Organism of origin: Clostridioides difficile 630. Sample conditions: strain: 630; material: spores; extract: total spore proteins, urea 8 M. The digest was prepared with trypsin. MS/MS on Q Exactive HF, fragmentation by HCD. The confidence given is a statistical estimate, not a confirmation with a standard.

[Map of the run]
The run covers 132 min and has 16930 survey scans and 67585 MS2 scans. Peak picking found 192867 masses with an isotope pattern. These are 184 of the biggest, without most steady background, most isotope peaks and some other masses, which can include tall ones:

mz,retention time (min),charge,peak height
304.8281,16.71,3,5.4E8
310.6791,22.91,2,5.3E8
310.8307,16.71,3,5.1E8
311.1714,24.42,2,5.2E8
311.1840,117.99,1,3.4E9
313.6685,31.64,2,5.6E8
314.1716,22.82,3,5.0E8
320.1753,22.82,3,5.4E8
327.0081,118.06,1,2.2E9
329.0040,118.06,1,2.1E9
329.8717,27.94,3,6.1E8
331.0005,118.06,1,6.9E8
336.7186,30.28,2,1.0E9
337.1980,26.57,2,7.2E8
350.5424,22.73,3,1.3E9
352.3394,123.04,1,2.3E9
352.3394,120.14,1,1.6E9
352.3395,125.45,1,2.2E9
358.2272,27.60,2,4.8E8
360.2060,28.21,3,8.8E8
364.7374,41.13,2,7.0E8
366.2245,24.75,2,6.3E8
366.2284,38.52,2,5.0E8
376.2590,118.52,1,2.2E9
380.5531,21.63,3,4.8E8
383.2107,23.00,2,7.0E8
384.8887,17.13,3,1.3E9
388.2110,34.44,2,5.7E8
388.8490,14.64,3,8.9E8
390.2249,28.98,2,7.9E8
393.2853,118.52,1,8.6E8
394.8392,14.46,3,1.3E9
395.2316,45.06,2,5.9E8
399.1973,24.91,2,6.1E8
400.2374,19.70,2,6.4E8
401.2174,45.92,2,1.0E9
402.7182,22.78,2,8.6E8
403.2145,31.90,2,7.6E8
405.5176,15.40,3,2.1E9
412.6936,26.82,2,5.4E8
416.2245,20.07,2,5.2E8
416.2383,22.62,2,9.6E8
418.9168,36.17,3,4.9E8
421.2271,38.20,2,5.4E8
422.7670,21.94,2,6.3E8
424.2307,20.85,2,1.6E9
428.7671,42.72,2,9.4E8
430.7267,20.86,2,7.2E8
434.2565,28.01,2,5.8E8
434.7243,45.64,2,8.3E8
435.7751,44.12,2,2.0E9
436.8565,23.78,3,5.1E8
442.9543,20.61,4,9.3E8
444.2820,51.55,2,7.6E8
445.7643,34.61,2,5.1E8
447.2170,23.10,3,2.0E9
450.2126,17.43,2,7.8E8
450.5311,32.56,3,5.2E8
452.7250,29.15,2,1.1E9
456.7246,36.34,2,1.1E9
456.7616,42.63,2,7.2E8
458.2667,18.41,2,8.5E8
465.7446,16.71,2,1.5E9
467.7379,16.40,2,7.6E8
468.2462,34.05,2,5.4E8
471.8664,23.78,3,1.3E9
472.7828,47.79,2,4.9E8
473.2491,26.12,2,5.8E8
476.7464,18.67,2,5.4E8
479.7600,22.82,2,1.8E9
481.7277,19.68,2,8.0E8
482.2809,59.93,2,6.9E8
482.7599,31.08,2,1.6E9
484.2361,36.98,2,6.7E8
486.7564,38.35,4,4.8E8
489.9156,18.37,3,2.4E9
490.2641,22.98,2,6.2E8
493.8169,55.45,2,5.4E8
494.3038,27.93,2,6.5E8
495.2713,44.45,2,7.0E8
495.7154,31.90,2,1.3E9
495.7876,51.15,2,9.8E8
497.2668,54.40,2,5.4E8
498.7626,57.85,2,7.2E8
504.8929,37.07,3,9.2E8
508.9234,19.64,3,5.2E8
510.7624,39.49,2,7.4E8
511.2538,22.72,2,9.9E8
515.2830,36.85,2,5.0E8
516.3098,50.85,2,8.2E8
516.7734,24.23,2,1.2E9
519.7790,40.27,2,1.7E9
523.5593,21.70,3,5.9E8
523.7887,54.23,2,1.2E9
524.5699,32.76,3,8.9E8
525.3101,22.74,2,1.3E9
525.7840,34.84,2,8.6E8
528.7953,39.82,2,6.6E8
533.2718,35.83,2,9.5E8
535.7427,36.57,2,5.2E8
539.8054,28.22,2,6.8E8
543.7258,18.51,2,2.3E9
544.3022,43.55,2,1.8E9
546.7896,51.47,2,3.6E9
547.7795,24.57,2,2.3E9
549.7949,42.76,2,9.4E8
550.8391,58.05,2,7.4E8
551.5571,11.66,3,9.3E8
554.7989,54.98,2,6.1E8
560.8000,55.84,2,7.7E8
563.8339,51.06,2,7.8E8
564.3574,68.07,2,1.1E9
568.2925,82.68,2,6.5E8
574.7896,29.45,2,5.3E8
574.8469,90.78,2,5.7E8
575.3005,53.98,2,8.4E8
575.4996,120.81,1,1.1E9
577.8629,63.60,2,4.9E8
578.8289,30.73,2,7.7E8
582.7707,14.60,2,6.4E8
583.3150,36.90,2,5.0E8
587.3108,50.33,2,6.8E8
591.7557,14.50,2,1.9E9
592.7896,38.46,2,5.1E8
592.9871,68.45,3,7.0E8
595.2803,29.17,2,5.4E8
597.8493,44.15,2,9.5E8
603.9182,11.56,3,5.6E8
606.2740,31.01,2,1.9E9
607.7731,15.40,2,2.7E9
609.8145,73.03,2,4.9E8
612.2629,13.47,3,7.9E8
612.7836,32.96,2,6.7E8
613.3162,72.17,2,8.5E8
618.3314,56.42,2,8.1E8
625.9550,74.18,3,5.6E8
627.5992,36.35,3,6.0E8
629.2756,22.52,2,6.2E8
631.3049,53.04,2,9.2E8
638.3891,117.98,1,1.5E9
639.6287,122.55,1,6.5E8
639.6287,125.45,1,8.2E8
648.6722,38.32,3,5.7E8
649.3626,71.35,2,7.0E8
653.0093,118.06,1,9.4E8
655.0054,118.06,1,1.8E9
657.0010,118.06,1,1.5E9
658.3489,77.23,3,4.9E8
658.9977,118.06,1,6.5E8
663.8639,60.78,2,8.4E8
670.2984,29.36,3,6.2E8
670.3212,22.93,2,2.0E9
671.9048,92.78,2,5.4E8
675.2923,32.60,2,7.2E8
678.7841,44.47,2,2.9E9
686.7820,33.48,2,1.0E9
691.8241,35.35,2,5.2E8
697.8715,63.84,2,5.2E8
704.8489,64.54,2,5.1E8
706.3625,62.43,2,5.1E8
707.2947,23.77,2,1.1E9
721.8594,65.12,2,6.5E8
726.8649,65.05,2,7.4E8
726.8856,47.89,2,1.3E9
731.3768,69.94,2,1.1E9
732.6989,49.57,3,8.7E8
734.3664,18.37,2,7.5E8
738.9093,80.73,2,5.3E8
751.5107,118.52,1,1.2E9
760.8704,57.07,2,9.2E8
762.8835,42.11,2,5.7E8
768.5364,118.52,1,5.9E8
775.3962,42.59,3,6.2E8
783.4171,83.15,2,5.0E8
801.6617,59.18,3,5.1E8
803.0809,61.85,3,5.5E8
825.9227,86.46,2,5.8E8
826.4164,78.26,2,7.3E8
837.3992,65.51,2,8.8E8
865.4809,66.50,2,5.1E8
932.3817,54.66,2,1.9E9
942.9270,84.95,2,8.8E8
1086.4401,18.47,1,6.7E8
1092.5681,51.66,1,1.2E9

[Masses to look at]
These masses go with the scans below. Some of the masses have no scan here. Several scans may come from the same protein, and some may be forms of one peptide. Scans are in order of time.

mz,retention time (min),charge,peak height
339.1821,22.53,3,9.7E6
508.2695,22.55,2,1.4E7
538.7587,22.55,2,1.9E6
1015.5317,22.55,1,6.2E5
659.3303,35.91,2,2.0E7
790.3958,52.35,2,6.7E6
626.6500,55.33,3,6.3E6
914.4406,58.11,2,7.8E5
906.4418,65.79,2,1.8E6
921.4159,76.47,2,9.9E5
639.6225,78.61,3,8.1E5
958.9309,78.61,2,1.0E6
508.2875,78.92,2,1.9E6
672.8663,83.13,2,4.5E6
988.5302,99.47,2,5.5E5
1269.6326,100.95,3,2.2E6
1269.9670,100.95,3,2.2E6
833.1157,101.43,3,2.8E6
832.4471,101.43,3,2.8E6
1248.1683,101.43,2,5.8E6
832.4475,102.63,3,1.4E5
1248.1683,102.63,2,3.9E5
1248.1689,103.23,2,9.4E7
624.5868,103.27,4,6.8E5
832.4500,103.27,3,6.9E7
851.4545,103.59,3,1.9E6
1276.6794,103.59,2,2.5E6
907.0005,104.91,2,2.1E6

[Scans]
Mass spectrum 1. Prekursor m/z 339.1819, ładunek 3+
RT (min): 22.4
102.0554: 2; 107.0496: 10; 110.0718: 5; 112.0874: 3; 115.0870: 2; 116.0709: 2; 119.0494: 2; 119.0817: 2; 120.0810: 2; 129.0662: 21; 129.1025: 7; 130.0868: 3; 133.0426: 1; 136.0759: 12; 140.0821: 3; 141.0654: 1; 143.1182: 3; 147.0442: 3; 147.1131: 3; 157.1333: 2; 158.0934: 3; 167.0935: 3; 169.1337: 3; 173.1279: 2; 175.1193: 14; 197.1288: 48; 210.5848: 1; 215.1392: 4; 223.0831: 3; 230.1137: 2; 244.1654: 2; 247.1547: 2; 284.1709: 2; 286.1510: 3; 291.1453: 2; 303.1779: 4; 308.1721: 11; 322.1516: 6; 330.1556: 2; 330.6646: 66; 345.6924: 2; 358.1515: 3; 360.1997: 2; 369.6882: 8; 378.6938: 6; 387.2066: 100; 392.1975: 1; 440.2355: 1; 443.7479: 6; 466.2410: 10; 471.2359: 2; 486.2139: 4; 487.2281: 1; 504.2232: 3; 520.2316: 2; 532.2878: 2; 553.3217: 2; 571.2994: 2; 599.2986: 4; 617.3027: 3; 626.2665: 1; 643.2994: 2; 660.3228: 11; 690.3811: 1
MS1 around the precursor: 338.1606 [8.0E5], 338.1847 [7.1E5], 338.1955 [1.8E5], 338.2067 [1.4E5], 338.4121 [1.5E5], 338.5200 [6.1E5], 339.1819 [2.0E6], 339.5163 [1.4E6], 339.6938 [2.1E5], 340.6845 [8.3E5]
Assignments:
y1	175.1193
y2	303.1779
y3	466.2410
y4	660.3228
y4++	330.6646
y5++	387.2066
y6++	443.7479
y1-NH3	158.0934
y2-NH3	286.1510
y4-NH3	643.2994
y4-NH3++	322.1516
y5-NH3++	378.6938
b4-H2O	532.2878
a1	102.0554
a2	215.1392
int(IH[+57.0215])	308.1721
int(H[+57.0215]Y-CO)	330.1556
int(H[+57.0215]Y)	358.1515
int(IH[+57.0215]Y)	471.2359
int(H[+57.0215]YQ)	486.2139
int(IH[+57.0215]YQ)	599.2986
H immonium	110.0718
R-NH3 immonium	112.0874
Y immonium	136.0759
ID: EIIH[+57.0215]YQR
Conf.: very likely
Other possibilities: -
From: Spore coat protein, manganese catalase (cotD, Q181Y5)

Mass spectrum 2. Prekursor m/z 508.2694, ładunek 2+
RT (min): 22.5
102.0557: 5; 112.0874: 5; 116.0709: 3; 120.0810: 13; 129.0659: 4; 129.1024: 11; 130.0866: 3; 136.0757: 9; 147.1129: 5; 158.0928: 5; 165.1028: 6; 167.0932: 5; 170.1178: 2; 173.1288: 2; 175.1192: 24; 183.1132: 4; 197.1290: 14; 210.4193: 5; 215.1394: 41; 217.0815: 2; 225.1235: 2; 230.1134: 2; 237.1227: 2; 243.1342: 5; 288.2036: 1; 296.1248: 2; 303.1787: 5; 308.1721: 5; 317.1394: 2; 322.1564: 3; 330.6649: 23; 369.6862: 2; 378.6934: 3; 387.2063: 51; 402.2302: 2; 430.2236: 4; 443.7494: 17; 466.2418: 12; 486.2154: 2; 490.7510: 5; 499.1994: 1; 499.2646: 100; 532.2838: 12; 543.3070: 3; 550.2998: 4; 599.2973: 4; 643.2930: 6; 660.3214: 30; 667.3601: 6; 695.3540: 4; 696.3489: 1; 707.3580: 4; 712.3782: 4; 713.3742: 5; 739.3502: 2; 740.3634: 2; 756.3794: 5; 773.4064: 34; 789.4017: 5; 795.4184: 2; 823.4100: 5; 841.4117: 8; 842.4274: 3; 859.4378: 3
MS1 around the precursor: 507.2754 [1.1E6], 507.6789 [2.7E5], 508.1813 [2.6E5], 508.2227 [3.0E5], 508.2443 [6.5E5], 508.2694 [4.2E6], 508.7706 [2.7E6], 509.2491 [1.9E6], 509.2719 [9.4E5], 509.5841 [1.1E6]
The same neutral mass as scan 1, in a different charge state and at about the same time. Shared peaks include scan 1's y1, y2, y3, y4, y4++, y5++ and y6++.
Assignments:
y1	175.1192
y2	303.1787
y3	466.2418
y4	660.3214
y4++	330.6649
y5	773.4064
y5++	387.2063
y6++	443.7494
b2	243.1342
b4	550.2998
y1-NH3	158.0928
y4-NH3	643.2930
y5-NH3	756.3794
y5-NH3++	378.6934
b2-H2O	225.1235
b4-H2O	532.2838
b5-H2O	695.3540
b6-H2O	823.4100
a1	102.0557
a2	215.1394
prec-H2O++	499.2646
int(IH[+57.0215])	308.1721
int(IH[+57.0215]YQ)	599.2973
R-NH3 immonium	112.0874
Y immonium	136.0757
ID: EIIH[+57.0215]YQR
Conf.: very likely
Other possibilities: -
From: Spore coat protein, manganese catalase (cotD, Q181Y5)

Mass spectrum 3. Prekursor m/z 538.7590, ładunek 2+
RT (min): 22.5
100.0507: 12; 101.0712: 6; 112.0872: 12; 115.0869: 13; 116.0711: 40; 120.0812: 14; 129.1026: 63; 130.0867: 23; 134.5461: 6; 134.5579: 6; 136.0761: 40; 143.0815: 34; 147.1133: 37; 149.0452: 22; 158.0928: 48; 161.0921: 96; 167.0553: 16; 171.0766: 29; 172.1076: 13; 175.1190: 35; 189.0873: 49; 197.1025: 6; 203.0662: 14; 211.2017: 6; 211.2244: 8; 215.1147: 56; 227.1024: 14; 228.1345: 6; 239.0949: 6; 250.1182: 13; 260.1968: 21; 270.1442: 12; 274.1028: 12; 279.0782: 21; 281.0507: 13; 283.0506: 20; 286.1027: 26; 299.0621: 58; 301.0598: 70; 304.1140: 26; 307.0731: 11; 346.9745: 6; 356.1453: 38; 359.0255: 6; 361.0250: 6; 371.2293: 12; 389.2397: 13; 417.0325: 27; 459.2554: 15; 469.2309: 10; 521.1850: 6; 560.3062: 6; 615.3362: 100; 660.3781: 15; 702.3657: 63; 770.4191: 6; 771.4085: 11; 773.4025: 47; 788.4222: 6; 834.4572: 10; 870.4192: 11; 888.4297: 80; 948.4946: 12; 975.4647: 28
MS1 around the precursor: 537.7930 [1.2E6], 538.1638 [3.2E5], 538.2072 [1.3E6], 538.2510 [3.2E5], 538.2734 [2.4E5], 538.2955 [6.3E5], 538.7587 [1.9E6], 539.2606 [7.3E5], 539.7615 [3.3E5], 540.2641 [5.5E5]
Assignments:
y1	147.1133
y2	260.1968
y3	389.2397
y5	615.3362
y6	702.3657
y7	773.4025
y8	888.4297
y9	975.4647
b2	189.0873
b3	304.1140
y1-H2O	129.1026
y1-NH3	130.0867
y3-H2O	371.2293
y8-H2O	870.4192
b2-H2O	171.0766
b3-H2O	286.1027
a2	161.0921
int(SD)	203.0662
int(PE)	227.1024
int(SDA)	274.1028
int(PEE)	356.1453
int(PEEL)	469.2309
ID: TSDASPEELK
Conf.: near certain
Other possibilities: -
From: Spore coat protein, manganese catalase (cotD, Q181Y5)

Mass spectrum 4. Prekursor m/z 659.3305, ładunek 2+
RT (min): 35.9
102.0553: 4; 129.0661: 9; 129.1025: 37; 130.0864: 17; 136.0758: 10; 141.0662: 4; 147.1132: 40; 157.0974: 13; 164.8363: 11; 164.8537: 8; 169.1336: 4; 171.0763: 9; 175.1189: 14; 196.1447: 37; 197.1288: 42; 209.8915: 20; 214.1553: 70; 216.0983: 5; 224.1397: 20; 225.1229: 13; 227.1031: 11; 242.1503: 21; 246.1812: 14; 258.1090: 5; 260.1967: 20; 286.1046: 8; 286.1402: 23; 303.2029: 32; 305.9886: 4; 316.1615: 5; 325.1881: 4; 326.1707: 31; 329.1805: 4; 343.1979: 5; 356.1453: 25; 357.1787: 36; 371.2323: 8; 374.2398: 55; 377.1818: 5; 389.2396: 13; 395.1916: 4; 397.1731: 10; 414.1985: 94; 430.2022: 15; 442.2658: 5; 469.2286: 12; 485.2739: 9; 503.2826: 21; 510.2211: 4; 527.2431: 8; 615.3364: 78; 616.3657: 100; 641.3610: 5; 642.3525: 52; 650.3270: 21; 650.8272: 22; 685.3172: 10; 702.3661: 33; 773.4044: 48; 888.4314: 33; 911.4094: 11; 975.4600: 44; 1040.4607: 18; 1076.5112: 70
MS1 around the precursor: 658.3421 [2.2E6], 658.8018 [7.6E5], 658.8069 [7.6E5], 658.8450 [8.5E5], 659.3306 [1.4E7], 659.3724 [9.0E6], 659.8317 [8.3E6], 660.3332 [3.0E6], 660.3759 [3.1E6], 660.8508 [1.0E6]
Relative to scan 3, the neutral mass is about 241.14 Da heavier. Recurring here: scan 3's y1, y2, y3, y5, y6, y7, y8 and y9.
Assignments:
y1	147.1132
y2	260.1967
y3	389.2396
y5	615.3364
y6	702.3661
y7	773.4044
y8	888.4314
y9	975.4600
y10	1076.5112
b2	242.1503
b3	343.1979
y1-H2O	129.1025
y1-NH3	130.0864
y3-H2O	371.2323
b2-H2O	224.1397
b2-NH3	225.1229
b3-H2O	325.1881
b3-NH3	326.1707
b5-H2O	527.2431
b7-H2O	685.3172
b9-H2O	911.4094
b10-H2O	1040.4607
a2	214.1553
prec-H2O++	650.3270
int(PE)	227.1031
int(PEE)	356.1453
int(PEEL)	469.2286
E immonium	102.0553
prec-H2O++ isotope	650.8272
ID: QLTSDASPEELK
Conf.: near certain
Other possibilities: -
From: Spore coat protein, manganese catalase (cotD, Q181Y5)

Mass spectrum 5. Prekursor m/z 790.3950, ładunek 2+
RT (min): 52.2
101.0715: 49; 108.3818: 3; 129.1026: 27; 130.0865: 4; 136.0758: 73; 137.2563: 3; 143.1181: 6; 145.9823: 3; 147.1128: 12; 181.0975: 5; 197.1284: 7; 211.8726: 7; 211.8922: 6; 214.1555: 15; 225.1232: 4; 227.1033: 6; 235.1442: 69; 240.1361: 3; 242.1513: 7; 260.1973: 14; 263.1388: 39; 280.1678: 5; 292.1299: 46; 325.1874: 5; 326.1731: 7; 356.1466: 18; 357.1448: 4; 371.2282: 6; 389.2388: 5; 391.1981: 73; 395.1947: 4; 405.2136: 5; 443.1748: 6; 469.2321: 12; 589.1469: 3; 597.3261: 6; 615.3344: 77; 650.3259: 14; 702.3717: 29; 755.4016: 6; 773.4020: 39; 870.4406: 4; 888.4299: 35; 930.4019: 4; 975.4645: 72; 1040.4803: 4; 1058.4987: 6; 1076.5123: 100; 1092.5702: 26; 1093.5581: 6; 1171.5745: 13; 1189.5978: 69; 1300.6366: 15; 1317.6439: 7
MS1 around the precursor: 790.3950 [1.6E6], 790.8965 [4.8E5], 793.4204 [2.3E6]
Relative to scan 4, this peptide measures about 262.13 Da heavier. The peaks in common include scan 4's y2, y3, y5, y6, y7, y8, y9 and y10.
Assignments:
y1	147.1128
y2	260.1973
y3	389.2388
y5	615.3344
y6	702.3717
y7	773.4020
y8	888.4299
y9	975.4645
y10	1076.5123
y11	1189.5978
y12	1317.6439
b2	263.1388
b3	391.1981
y1-H2O	129.1026
y1-NH3	130.0865
y3-H2O	371.2282
y5-H2O	597.3261
y7-H2O	755.4016
y10-H2O	1058.4987
y11-H2O	1171.5745
y12-NH3	1300.6366
y12-H2O++	650.3259
a2	235.1442
int(QL-CO)	214.1555
int(PE)	227.1033
int(QL)	242.1513
int(YQ)	292.1299
int(PEE)	356.1466
int(YQL)	405.2136
int(SPEE)	443.1748
int(PEEL)	469.2321
Q immonium	101.0715
Y immonium	136.0758
ID: VYQLTSDASPEELK
Conf.: near certain
Other possibilities: -
From: Spore coat protein, manganese catalase (cotD, Q181Y5)

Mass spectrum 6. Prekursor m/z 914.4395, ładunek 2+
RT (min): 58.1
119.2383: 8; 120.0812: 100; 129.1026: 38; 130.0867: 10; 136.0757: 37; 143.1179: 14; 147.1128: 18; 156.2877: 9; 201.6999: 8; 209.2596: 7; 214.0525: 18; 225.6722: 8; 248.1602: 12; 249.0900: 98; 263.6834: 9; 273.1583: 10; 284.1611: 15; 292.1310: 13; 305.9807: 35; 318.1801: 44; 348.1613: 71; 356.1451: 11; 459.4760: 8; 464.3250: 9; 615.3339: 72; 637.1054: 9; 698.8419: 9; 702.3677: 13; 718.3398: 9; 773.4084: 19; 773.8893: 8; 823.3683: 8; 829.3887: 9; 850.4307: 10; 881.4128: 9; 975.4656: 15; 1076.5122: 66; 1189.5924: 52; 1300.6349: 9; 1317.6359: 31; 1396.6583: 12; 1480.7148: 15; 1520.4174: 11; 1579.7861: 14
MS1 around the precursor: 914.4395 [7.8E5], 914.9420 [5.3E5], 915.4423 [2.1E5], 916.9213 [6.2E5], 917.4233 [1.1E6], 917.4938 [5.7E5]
Against scan 5, the neutral mass is about 248.09 Da heavier. Recurring here: scan 5's y1, y5, y6, y7, y9, y10 and y11.
Assignments:
y1	147.1128
y5	615.3339
y6	702.3677
y7	773.4084
y9	975.4656
y10	1076.5122
y11	1189.5924
y13	1480.7148
y14	1579.7861
b2	249.0900
b3	348.1613
y1-H2O	129.1026
y1-NH3	130.0867
y12-NH3	1300.6349
b3-CH4SO	284.1611
int(YQ)	292.1310
int(PEE)	356.1451
Y immonium	136.0757
ID: TM[+15.9949]VYQLTSDASPEELK
Conf.: near certain
Other possibilities: -
From: Spore coat protein, manganese catalase (cotD, Q181Y5)

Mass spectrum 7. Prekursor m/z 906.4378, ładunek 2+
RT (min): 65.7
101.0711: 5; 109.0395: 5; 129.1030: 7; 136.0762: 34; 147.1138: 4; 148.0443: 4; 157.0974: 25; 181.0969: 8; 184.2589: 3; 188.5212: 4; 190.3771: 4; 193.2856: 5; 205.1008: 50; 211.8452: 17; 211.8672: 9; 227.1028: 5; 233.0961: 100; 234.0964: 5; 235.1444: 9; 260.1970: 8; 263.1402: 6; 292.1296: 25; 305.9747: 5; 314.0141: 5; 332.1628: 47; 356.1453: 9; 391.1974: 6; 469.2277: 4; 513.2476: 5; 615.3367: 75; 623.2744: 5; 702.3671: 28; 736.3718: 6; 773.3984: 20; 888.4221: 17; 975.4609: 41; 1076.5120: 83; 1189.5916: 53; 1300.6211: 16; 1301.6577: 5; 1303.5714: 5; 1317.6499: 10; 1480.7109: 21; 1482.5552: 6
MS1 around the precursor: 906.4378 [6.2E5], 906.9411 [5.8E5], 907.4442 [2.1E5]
Relative to scan 6, this peptide measures about 16.00 Da lighter. Recurring here: scan 6's y1, y5, y6, y7, y9, y10, y11 and y13. Shifted by that mass: that scan's b3 to 332.1628.
Assignments:
y1	147.1138
y2	260.1970
y5	615.3367
y6	702.3671
y7	773.3984
y8	888.4221
y9	975.4609
y10	1076.5120
y11	1189.5916
y12	1317.6499
y13	1480.7109
b2	233.0961
b3	332.1628
b5	623.2744
b6	736.3718
y1-H2O	129.1030
y12-NH3	1300.6211
a2	205.1008
int(PE)	227.1028
int(VY-CO)	235.1444
int(VY)	263.1402
int(YQ)	292.1296
int(PEE)	356.1453
int(VYQ)	391.1974
int(PEEL)	469.2277
Q immonium	101.0711
Y immonium	136.0762
ID: TMVYQLTSDASPEELK
Conf.: near certain
Other possibilities: -
From: Spore coat protein, manganese catalase (cotD, Q181Y5)

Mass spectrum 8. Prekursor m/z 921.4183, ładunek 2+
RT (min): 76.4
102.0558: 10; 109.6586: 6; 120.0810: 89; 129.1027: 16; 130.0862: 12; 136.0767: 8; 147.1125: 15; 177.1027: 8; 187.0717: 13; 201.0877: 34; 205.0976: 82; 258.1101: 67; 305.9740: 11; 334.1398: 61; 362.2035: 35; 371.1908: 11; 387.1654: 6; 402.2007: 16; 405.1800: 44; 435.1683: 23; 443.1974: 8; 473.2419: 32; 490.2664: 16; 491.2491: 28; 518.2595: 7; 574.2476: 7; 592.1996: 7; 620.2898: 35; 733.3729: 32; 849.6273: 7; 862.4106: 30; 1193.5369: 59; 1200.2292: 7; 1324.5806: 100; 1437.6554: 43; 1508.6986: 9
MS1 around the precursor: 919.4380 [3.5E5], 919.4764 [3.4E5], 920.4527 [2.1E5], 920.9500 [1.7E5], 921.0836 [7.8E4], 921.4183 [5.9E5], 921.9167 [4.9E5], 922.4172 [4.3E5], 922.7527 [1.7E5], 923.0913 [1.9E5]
Assignments:
y1	147.1125
y3	362.2035
y4	491.2491
y5	620.2898
y6	733.3729
y7	862.4106
y10	1193.5369
y11	1324.5806
y12	1437.6554
y13	1508.6986
b2	205.0976
b3	334.1398
b4	405.1800
b5	518.2595
y1-H2O	129.1027
y1-NH3	130.0862
y4-H2O	473.2419
b4-H2O	387.1654
a2	177.1027
a5	490.2664
int(GE)	187.0717
int(EA)	201.0877
int(GEA)	258.1101
int(GEAL)	371.1908
E immonium	102.0558
F immonium	120.0810
Y immonium	136.0767
ID: FGEALMD[-18.0106]AYELEESQK
Conf.: very likely
Other possibilities: -
From: Spore coat protein, manganese catalase (cotD, Q181Y5)

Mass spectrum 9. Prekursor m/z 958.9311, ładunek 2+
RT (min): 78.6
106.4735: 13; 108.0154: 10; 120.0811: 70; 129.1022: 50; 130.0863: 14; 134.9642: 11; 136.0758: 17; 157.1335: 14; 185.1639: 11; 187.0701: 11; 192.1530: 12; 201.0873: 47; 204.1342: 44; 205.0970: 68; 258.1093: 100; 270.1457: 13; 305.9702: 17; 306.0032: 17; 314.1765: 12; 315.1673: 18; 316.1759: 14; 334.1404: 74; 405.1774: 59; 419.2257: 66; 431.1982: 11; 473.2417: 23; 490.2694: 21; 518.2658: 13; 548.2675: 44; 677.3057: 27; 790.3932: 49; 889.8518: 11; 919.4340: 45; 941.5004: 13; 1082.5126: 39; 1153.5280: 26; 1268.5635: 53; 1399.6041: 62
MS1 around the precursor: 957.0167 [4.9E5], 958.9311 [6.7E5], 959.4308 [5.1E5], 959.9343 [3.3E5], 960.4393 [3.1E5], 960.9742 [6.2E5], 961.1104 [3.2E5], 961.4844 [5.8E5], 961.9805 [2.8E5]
Assignments: none
ID: no peptide assigned

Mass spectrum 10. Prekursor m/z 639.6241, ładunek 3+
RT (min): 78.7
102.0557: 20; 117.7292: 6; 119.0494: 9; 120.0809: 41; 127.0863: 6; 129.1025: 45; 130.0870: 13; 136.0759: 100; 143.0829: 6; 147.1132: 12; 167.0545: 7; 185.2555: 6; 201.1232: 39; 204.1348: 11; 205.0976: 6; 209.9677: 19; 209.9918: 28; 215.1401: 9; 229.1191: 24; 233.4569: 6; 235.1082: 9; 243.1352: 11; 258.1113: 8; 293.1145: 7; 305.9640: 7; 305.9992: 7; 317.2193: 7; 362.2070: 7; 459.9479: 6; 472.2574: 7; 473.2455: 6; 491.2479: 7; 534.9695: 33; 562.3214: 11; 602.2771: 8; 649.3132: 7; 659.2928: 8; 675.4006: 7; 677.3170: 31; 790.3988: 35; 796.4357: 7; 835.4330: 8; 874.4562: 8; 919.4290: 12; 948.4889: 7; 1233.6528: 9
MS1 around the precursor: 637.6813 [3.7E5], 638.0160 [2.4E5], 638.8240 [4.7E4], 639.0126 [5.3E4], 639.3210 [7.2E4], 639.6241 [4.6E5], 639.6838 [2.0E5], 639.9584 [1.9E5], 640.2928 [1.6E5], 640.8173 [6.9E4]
Compared with scan 8, this peptide measures about 75.03 Da heavier. Shared peaks include that scan's b2, y1, y3 and y4.
Assignments:
y1	147.1132
y3	362.2070
y4	491.2479
y5	677.3170
y6	790.3988
y7	919.4290
b2	205.0976
b6	649.3132
y1-H2O	129.1025
y1-NH3	130.0870
y5-H2O	659.2928
int(EL-CO)	215.1401
int(AY)	235.1082
int(EL)	243.1352
int(GEA)	258.1113
int(YE)	293.1145
E immonium	102.0557
F immonium	120.0809
Y immonium	136.0759
ID: FGEALMDAYELE[+57.0215]ESQK
Conf.: likely
Other possibilities: -
From: Spore coat protein, manganese catalase (cotD, Q181Y5), if the peptide is right

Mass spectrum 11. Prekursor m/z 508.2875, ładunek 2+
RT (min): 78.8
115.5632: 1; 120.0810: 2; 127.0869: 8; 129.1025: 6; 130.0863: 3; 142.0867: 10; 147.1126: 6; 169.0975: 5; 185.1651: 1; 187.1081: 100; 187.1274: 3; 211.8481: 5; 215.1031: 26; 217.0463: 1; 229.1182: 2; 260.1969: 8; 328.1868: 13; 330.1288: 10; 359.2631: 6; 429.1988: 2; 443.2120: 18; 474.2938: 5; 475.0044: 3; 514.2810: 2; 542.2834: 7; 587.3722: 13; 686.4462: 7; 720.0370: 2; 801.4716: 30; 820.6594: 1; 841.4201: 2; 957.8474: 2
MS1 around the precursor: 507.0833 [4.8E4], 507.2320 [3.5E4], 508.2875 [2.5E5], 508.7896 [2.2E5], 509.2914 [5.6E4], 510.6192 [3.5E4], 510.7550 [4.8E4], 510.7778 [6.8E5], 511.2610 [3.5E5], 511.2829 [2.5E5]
Assignments:
y1	147.1126
y2	260.1969
y3	359.2631
y4	474.2938
y5	587.3722
y6	686.4462
y7	801.4716
b2	215.1031
b3	330.1288
b4	429.1988
b5	542.2834
y1-H2O	129.1025
y1-NH3	130.0863
a2	187.1081
int(ID)	229.1182
int(DVI)	328.1868
int(DVID)	443.2120
ID: DVDVIDVLK
Conf.: near certain
Other possibilities: -
From: Spore coat protein, manganese catalase (cotD, Q181Y5)

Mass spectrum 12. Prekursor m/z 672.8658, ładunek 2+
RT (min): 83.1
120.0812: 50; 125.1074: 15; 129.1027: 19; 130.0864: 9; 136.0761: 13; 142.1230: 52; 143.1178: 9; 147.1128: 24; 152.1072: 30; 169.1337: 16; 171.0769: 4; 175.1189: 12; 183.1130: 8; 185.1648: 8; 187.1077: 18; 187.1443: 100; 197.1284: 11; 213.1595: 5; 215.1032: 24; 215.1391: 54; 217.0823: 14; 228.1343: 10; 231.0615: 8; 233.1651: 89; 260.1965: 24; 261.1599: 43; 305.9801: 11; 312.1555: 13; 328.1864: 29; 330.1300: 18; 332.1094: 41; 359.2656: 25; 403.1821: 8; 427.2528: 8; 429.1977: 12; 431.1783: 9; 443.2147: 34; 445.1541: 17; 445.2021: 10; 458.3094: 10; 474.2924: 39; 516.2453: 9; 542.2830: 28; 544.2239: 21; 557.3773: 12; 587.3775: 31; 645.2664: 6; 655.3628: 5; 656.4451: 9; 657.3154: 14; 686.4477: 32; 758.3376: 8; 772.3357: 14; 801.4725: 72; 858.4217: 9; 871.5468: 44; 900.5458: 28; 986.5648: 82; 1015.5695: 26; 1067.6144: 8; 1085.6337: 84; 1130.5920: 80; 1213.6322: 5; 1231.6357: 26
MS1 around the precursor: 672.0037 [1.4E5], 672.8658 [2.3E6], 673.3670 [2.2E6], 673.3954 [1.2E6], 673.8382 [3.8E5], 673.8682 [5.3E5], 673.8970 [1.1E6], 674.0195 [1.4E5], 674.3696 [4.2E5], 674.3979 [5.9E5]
Compared with scan 11, the neutral mass is about 329.16 Da heavier. Recurring here: that scan's y1, y2, y3, y4, y5, y6 and y7.
Assignments:
y1	147.1128
y2	260.1965
y3	359.2656
y4	474.2924
y5	587.3775
y6	686.4477
y7	801.4725
y8	900.5458
y9	1015.5695
y10	1130.5920
y11	1231.6357
b2	215.1391
y1-H2O	129.1027
y1-NH3	130.0864
y11-H2O	1213.6322
b2-H2O	197.1284
b3-H2O	312.1555
a2	187.1443
int(DVI)	328.1864
int(DDV)	330.1300
int(TDD)	332.1094
int(VDVI)	427.2528
int(DVDV)	429.1977
int(TDDV)	431.1783
int(DVID)	443.2147
int(DDVD)	445.1541
ID: LTDDVDVIDVLK
Conf.: near certain
Other possibilities: -
From: Spore coat protein, manganese catalase (cotD, Q181Y5)

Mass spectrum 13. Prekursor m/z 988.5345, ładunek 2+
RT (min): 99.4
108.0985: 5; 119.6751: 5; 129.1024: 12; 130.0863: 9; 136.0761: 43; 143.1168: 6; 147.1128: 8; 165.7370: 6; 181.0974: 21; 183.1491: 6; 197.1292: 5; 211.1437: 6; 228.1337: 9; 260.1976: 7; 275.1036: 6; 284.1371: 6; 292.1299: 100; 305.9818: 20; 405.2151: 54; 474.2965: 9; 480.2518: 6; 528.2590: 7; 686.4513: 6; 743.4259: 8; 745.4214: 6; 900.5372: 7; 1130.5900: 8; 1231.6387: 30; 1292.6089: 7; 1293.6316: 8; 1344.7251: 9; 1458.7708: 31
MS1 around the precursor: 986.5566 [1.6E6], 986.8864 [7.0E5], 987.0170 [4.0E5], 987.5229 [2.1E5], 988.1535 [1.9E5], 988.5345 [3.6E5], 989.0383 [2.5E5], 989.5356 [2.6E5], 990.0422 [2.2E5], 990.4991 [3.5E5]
Relative to scan 12, the neutral mass is about 631.34 Da heavier. Shared peaks include scan 12's y1, y2, y4, y6, y8, y10 and y11.
Assignments:
y1	147.1128
y2	260.1976
y4	474.2965
y6	686.4513
y8	900.5372
y10	1130.5900
y11	1231.6387
y12	1344.7251
y13	1458.7708
b2	292.1299
b3	405.2151
b6	745.4214
y1-H2O	129.1024
y1-NH3	130.0863
b2-NH3	275.1036
int(IN)	228.1337
Y immonium	136.0761
ID: YQLINLTDDVDVIDVLK
Conf.: near certain
Other possibilities: -
From: Spore coat protein, manganese catalase (cotD, Q181Y5)

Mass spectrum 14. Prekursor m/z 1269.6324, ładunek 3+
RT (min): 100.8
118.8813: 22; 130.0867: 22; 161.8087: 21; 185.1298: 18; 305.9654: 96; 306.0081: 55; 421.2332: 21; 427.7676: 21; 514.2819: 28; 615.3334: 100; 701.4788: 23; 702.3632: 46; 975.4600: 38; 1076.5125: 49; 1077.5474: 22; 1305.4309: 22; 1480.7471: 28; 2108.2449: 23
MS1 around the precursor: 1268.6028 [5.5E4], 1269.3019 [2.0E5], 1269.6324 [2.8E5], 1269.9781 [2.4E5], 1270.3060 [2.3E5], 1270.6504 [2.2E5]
Assignments:
y5	615.3334
y6	702.3632
y9	975.4600
y10	1076.5125
b2	185.1298
b5	514.2819
y1-NH3	130.0867
ID: ALLTDIGTEELAHVELIC[+57.0215]TM[+15.9949]VYQLTSDASPEELK at M+1
Conf.: toss-up
Other possibilities: -
From: Spore coat protein, manganese catalase (cotD, Q181Y5), if the peptide is right

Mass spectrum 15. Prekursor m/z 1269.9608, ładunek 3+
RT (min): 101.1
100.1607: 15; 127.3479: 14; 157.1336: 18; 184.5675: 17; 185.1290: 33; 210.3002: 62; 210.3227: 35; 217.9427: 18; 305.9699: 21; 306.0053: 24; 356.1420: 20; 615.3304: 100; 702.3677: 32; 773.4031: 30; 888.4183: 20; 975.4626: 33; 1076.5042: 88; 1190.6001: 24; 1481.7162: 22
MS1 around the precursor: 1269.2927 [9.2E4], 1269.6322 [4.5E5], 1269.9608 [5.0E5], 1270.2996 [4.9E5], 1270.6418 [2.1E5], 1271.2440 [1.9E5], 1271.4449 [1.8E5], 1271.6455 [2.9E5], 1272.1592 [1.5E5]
Assignments:
y5	615.3304
y6	702.3677
y7	773.4031
y8	888.4183
y9	975.4626
y10	1076.5042
y13	1481.7162
b2	185.1290
a2	157.1336
int(PEE)	356.1420
ID: ALLTDIGTEELAHVELIC[+57.0215]TM[+15.9949]VYQ[+0.9840]LTSDASPEELK at M+1
Conf.: long shot
Other possibilities: ALLTDIGTEELAHVELIC[+57.0215]TM[+15.9949]VYQLTSDASPEELK at M+2 - long shot
The 1 Da shift has two readings: isotope or deamidation.
From: Spore coat protein, manganese catalase (cotD, Q181Y5), if the peptide is right

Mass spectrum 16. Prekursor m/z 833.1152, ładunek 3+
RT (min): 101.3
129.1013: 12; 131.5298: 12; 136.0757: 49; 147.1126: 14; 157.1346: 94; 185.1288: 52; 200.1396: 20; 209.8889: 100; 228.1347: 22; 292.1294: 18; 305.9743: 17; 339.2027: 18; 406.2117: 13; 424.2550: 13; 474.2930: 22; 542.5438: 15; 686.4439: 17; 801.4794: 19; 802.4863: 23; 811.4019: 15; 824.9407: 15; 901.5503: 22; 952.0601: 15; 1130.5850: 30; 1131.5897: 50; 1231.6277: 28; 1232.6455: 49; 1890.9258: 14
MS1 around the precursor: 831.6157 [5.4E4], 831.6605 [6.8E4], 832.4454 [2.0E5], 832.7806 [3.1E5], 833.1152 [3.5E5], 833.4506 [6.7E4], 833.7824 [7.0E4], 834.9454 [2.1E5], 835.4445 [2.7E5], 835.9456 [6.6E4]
Assignments:
y1	147.1126
y4	474.2930
y6	686.4439
y7	801.4794
y10	1130.5850
y11	1231.6277
b2	185.1288
b7	811.4019
y1-H2O	129.1013
b4-H2O	339.2027
b17-H2O	1890.9258
a2	157.1346
int(IN-CO)	200.1396
int(IN)	228.1347
int(YQ)	292.1294
Y immonium	136.0757
y7 isotope	802.4863
y10 isotope	1131.5897
ID: ALATYYQLINLTDDVDVIDVLK at M+2
Conf.: very likely
Other possibilities: -
From: Spore coat protein, manganese catalase (cotD, Q181Y5)

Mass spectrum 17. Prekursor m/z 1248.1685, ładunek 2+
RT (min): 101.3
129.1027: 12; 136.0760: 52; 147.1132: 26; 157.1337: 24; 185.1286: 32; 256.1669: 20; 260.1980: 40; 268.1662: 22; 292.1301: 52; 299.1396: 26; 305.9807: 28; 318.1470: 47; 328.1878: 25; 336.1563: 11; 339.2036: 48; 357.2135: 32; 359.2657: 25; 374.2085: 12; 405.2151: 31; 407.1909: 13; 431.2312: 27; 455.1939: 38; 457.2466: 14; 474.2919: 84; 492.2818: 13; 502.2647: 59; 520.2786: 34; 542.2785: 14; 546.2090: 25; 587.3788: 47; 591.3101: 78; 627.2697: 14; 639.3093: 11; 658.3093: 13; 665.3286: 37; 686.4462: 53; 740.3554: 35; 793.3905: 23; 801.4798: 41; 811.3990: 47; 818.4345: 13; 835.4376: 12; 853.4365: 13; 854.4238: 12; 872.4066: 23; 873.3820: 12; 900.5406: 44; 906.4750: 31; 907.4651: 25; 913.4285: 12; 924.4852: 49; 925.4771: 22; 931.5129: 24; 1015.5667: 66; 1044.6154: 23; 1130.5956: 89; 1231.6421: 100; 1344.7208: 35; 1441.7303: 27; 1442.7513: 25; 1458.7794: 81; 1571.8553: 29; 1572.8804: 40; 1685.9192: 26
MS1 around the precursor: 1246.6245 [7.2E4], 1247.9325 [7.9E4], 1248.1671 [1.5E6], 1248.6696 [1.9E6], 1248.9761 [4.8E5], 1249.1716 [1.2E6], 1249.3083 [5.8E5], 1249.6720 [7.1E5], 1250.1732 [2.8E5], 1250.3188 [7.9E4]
Relative to scan 13, the neutral mass is about 519.27 Da heavier. Recurring here: that scan's y2, y4, y6, y8, y10, y11, y12 and y13. Shifted by that mass: scan 13's b2 to 811.3990 (b7 here), b3 to 924.4852 (b8 here).
Assignments:
y1	147.1132
y2	260.1980
y3	359.2657
y4	474.2919
y5	587.3788
y6	686.4462
y7	801.4798
y8	900.5406
y9	1015.5667
y10	1130.5956
y11	1231.6421
y12	1344.7208
y13	1458.7794
y14	1571.8553
b2	185.1286
b3	256.1669
b4	357.2135
b5	520.2786
b7	811.3990
b8	924.4852
y1-H2O	129.1027
b4-H2O	339.2036
b5-H2O	502.2647
b6-H2O	665.3286
b7-H2O	793.3905
b8-H2O	906.4750
b8-NH3	907.4651
a2	157.1337
a5	492.2818
int(YQ)	292.1301
int(ATY-H2O)	318.1470
int(DVI)	328.1878
int(ATY)	336.1563
int(YQL)	405.2151
int(YYQ)	455.1939
Y immonium	136.0760
ID: ALATYYQLINLTDDVDVIDVLK
Conf.: near certain
Other possibilities: -
From: Spore coat protein, manganese catalase (cotD, Q181Y5)

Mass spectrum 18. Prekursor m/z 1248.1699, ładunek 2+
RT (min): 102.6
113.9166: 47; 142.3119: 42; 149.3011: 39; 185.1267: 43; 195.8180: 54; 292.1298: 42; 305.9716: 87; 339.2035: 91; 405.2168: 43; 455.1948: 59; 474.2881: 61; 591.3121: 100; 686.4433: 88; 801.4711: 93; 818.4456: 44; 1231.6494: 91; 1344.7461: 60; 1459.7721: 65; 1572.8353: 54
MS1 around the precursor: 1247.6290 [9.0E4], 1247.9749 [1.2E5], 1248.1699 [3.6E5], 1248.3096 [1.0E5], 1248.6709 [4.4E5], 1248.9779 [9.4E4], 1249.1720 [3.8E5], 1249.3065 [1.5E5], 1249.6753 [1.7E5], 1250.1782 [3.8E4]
The same precursor as scan 17. Recurring here: scan 17's b2, y4, y6, y7, y11 and y12.
Assignments:
y4	474.2881
y6	686.4433
y7	801.4711
y11	1231.6494
y12	1344.7461
b2	185.1267
b4-H2O	339.2035
int(YQ)	292.1298
int(YYQ)	455.1948
ID: ALATYYQLINLTDDVDVIDVLK
Conf.: very likely
Other possibilities: -
From: Spore coat protein, manganese catalase (cotD, Q181Y5)

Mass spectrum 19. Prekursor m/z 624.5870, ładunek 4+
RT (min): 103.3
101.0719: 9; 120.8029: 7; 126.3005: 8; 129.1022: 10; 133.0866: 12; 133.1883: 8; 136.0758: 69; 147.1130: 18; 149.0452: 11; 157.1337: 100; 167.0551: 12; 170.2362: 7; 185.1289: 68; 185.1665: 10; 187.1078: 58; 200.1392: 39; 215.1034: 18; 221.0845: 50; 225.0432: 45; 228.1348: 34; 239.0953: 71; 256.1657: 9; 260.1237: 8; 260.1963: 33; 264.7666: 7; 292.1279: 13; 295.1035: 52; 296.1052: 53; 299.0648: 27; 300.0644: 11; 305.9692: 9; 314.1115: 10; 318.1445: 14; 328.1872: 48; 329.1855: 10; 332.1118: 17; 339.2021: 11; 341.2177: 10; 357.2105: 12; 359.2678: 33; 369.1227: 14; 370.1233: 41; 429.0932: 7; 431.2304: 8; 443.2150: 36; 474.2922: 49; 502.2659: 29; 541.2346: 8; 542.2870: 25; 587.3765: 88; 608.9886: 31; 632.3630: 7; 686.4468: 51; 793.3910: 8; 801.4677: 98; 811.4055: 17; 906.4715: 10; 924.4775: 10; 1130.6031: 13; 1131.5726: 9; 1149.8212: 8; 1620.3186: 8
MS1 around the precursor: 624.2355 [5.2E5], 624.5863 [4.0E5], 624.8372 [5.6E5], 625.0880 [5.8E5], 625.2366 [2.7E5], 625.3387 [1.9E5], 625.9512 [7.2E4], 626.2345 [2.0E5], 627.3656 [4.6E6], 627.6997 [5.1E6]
Same neutral mass as scan 17, at another charge, but 2 min later. The peaks in common include that scan's y1, y2, y3, y4, y5, y6, y7 and y10.
Assignments:
y1	147.1130
y2	260.1963
y3	359.2678
y4	474.2922
y5	587.3765
y6	686.4468
y7	801.4677
y10	1130.6031
b2	185.1289
b3	256.1657
b4	357.2105
b7	811.4055
b8	924.4775
y1-H2O	129.1022
b4-H2O	339.2021
b5-H2O	502.2659
b7-H2O	793.3910
b8-H2O	906.4715
a2	157.1337
int(DV-CO)	187.1078
int(IN-CO)	200.1392
int(DV)	215.1034
int(IN)	228.1348
int(YQ)	292.1279
int(DVI)	328.1872
int(TDD)	332.1118
int(LIN)	341.2177
int(DVID)	443.2150
Q immonium	101.0719
Y immonium	136.0758
ID: ALATYYQLINLTDDVDVIDVLK
Conf.: near certain
Other possibilities: -
From: Spore coat protein, manganese catalase (cotD, Q181Y5)

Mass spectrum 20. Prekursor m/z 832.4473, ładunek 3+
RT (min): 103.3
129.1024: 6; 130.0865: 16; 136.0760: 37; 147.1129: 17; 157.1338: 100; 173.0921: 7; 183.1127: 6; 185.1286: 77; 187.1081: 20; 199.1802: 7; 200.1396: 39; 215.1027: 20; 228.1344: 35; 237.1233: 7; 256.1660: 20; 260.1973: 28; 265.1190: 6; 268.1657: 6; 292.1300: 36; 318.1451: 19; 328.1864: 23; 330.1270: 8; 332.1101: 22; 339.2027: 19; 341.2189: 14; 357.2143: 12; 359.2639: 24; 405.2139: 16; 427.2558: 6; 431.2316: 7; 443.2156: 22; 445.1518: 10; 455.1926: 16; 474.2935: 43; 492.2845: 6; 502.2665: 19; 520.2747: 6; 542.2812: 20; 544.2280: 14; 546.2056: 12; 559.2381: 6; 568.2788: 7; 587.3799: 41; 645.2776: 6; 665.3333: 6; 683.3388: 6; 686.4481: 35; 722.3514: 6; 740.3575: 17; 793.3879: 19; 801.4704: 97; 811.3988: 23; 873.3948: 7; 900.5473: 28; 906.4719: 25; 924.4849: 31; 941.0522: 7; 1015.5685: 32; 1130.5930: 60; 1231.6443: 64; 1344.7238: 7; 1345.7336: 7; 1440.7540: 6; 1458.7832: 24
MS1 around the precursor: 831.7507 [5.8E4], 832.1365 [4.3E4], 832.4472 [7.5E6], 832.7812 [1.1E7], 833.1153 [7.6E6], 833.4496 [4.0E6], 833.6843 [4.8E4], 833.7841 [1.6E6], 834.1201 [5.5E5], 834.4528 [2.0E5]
Same neutral mass as scan 19, in a different charge state and at about the same time. Shared peaks include that scan's y1, y2, y3, y4, y5, y6, y7 and y10.
Assignments:
y1	147.1129
y2	260.1973
y3	359.2639
y4	474.2935
y5	587.3799
y6	686.4481
y7	801.4704
y8	900.5473
y9	1015.5685
y10	1130.5930
y11	1231.6443
y12	1344.7238
y13	1458.7832
b2	185.1286
b3	256.1660
b4	357.2143
b5	520.2747
b6	683.3388
b7	811.3988
b8	924.4849
y1-H2O	129.1024
y1-NH3	130.0865
y13-H2O	1440.7540
b4-H2O	339.2027
b5-H2O	502.2665
b6-H2O	665.3333
b7-H2O	793.3879
b8-H2O	906.4719
a2	157.1338
a5	492.2845
int(AT)	173.0921
int(DV-CO)	187.1081
int(IN-CO)	200.1396
int(DV)	215.1027
int(IN)	228.1344
int(TY-CO)	237.1233
int(TY)	265.1190
int(YQ)	292.1300
int(DVI)	328.1864
int(TDD)	332.1101
int(LIN)	341.2189
int(YQL)	405.2139
int(VDVI)	427.2558
int(DVID)	443.2156
int(YYQ)	455.1926
int(YYQL)	568.2788
Y immonium	136.0760
y12 isotope	1345.7336
ID: ALATYYQLINLTDDVDVIDVLK
Conf.: near certain
Other possibilities: -
From: Spore coat protein, manganese catalase (cotD, Q181Y5)

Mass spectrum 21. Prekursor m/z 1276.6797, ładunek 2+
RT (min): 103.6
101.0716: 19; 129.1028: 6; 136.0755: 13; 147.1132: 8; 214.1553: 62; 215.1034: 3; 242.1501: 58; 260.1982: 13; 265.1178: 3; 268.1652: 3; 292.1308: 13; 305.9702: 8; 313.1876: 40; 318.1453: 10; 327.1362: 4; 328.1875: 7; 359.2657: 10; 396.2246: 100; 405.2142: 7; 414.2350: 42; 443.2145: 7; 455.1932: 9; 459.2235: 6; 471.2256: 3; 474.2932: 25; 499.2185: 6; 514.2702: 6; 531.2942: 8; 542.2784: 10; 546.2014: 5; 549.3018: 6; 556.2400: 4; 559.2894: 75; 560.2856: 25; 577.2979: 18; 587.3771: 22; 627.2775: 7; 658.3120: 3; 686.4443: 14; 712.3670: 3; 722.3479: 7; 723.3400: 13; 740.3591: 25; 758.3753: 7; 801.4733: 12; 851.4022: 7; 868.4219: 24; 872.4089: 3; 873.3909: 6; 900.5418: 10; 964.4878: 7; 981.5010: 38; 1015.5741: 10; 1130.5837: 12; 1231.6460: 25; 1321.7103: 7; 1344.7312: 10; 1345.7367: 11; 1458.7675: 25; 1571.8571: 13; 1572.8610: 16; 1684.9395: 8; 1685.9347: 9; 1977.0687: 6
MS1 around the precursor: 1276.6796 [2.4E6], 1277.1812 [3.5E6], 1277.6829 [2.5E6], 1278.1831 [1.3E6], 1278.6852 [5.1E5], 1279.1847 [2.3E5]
Compared with scan 18, the neutral mass is about 57.02 Da heavier. The peaks in common include scan 18's y4, y6, y7, y11 and y12. Moved by the same mass: that scan's b2 to 242.1501.
Assignments:
y1	147.1132
y2	260.1982
y3	359.2657
y4	474.2932
y5	587.3771
y6	686.4443
y7	801.4733
y8	900.5418
y9	1015.5741
y11	1231.6460
y12	1344.7312
y13	1458.7675
y14	1571.8571
y15	1684.9395
b2	242.1501
b3	313.1876
b4	414.2350
b5	577.2979
b6	740.3591
b7	868.4219
b8	981.5010
b11	1321.7103
y1-H2O	129.1028
b4-H2O	396.2246
b5-H2O	559.2894
b6-H2O	722.3479
b7-NH3	851.4022
b8-NH3	964.4878
a1	101.0716
a2	214.1553
a5	549.3018
a6	712.3670
int(DV)	215.1034
int(TY)	265.1178
int(YQ)	292.1308
int(YY)	327.1362
int(DVI)	328.1875
int(YQL)	405.2142
int(DVID)	443.2145
int(YYQ)	455.1932
int(ATYY)	499.2185
int(TYYQ)	556.2400
Y immonium	136.0755
y12 isotope	1345.7367
y14 isotope	1572.8610
y15 isotope	1685.9347
ID: [+57.0215]-ALATYYQLINLTDDVDVIDVLK
Conf.: likely
Other possibilities: -
From: Spore coat protein, manganese catalase (cotD, Q181Y5), if the peptide is right

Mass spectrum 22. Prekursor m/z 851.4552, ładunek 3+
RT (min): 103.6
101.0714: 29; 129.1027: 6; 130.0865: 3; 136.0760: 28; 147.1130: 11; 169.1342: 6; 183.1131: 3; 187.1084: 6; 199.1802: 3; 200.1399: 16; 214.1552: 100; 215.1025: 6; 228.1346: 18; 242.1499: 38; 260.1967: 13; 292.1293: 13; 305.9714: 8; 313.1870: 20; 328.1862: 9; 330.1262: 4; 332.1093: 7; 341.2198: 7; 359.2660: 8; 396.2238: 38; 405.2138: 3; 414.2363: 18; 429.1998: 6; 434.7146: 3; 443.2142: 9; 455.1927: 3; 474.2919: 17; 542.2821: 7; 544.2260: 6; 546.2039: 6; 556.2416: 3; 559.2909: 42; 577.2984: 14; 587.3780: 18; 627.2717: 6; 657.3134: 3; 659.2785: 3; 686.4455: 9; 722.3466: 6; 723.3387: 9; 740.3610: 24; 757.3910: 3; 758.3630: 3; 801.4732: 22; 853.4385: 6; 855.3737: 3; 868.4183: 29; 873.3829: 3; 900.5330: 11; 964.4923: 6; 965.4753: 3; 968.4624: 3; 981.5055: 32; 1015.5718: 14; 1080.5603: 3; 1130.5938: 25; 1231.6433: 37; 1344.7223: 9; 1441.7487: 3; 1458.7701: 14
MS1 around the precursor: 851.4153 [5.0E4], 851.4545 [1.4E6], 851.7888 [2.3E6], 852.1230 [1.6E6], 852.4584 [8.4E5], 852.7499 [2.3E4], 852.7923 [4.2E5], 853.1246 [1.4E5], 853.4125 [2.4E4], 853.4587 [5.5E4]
Relative to scan 18, the neutral mass is about 57.02 Da heavier. The peaks in common include scan 18's y4, y6, y7, y11 and y12. Moved by the same mass: scan 18's b2 to 242.1499.
Assignments:
y1	147.1130
y2	260.1967
y3	359.2660
y4	474.2919
y5	587.3780
y6	686.4455
y7	801.4732
y8	900.5330
y9	1015.5718
y10	1130.5938
y11	1231.6433
y12	1344.7223
y13	1458.7701
b2	242.1499
b3	313.1870
b4	414.2363
b5	577.2984
b6	740.3610
b7	868.4183
b8	981.5055
y1-H2O	129.1027
y1-NH3	130.0865
y13-NH3	1441.7487
b4-H2O	396.2238
b5-H2O	559.2909
b6-H2O	722.3466
a1	101.0714
a2	214.1552
int(DV-CO)	187.1084
int(IN-CO)	200.1399
int(DV)	215.1025
int(IN)	228.1346
int(YQ)	292.1293
int(DVI)	328.1862
int(TDD)	332.1093
int(LIN)	341.2198
int(YQL)	405.2138
int(DVDV)	429.1998
int(DVID)	443.2142
int(YYQ)	455.1927
int(TYYQ)	556.2416
Y immonium	136.0760
ID: [+57.0215]-ALATYYQLINLTDDVDVIDVLK
Conf.: likely
Other possibilities: -
From: Spore coat protein, manganese catalase (cotD, Q181Y5), if the peptide is right

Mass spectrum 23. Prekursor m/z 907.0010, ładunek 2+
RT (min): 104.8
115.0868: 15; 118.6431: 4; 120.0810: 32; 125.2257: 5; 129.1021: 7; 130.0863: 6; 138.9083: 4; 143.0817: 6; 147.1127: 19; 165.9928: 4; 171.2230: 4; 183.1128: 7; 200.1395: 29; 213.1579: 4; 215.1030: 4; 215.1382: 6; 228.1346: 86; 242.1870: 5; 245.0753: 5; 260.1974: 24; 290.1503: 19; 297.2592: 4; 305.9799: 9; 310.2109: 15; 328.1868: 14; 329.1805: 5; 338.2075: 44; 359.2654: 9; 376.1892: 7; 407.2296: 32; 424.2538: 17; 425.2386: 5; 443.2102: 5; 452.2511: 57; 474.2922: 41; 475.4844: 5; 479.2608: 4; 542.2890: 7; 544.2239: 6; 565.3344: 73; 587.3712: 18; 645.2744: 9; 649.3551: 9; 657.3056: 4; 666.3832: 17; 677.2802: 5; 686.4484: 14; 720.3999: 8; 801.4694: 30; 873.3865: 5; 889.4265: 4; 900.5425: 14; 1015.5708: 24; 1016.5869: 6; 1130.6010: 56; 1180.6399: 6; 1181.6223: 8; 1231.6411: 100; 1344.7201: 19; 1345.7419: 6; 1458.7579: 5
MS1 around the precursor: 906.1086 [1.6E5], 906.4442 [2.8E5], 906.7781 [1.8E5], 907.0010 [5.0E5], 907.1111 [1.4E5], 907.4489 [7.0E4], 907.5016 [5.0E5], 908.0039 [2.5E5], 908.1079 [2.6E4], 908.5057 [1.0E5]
Relative to scan 13, this peptide measures about 163.07 Da lighter. Shared peaks include that scan's y2, y4, y6, y8, y10, y11, y12 and y13.
Assignments:
y1	147.1127
y2	260.1974
y3	359.2654
y4	474.2922
y5	587.3712
y6	686.4484
y7	801.4694
y8	900.5425
y9	1015.5708
y10	1130.6010
y11	1231.6411
y12	1344.7201
y13	1458.7579
y1-H2O	129.1021
y1-NH3	130.0863
y2-H2O	242.1870
b3-NH3	338.2075
b4-NH3	452.2511
b5-NH3	565.3344
b6-NH3	666.3832
int(IN-CO)	200.1395
int(VI)	213.1579
int(DV)	215.1030
int(LT)	215.1382
int(IN)	228.1346
int(DVI)	328.1868
int(NLT)	329.1805
int(DVID)	443.2102
ID: QLINLTDDVDVIDVLK
Conf.: near certain
Other possibilities: -
From: Spore coat protein, manganese catalase (cotD, Q181Y5)

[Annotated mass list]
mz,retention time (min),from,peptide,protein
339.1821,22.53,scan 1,EIIH[+57.0215]YQR,cotD
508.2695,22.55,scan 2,EIIH[+57.0215]YQR,cotD
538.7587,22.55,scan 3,TSDASPEELK,cotD
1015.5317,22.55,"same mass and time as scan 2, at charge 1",EIIH[+57.0215]YQR,cotD
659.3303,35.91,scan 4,QLTSDASPEELK,cotD
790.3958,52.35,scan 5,VYQLTSDASPEELK,cotD
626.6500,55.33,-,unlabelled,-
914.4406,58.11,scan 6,TM[+15.9949]VYQLTSDASPEELK,cotD
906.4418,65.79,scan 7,TMVYQLTSDASPEELK,cotD
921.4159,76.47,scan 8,FGEALMD[-18.0106]AYELEESQK,cotD
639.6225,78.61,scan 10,FGEALMDAYELE[+57.0215]ESQK (uncertain),"cotD, if the peptide is right"
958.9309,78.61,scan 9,unlabelled,-
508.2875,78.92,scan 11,DVDVIDVLK,cotD
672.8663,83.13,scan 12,LTDDVDVIDVLK,cotD
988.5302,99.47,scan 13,YQLINLTDDVDVIDVLK,cotD
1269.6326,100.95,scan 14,ALLTDIGTEELAHVELIC[+57.0215]TM[+15.9949]VYQLTSDASPEELK at M+1 (uncertain),"cotD, if the peptide is right"
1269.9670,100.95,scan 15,ALLTDIGTEELAHVELIC[+57.0215]TM[+15.9949]VYQ[+0.9840]LTSDASPEELK at M+1 (only a guess),"cotD, if the peptide is right"
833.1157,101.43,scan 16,ALATYYQLINLTDDVDVIDVLK at M+2,cotD
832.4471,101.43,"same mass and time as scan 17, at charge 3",ALATYYQLINLTDDVDVIDVLK,cotD
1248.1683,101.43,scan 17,ALATYYQLINLTDDVDVIDVLK,cotD
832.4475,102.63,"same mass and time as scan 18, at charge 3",ALATYYQLINLTDDVDVIDVLK,cotD
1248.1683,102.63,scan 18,ALATYYQLINLTDDVDVIDVLK,cotD
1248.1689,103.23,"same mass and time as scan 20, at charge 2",ALATYYQLINLTDDVDVIDVLK,cotD
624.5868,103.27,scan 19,ALATYYQLINLTDDVDVIDVLK,cotD
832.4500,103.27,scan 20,ALATYYQLINLTDDVDVIDVLK,cotD
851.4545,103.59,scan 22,[+57.0215]-ALATYYQLINLTDDVDVIDVLK (uncertain),"cotD, if the peptide is right"
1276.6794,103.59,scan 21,[+57.0215]-ALATYYQLINLTDDVDVIDVLK (uncertain),"cotD, if the peptide is right"
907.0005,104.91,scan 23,QLINLTDDVDVIDVLK,cotD

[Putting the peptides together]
- Scans 1, 2, 3, 4, 5, 6, 7, 8, 11, 12, 13, 16, 17, 18, 19, 20 and 23: 11 peptides of Spore coat protein, manganese catalase (cotD, Q181Y5). These scans cover residues 74-89, 139-160 and 166-188 of its 190 residues. Scans 10, 14, 15, 21 and 22 may belong here too.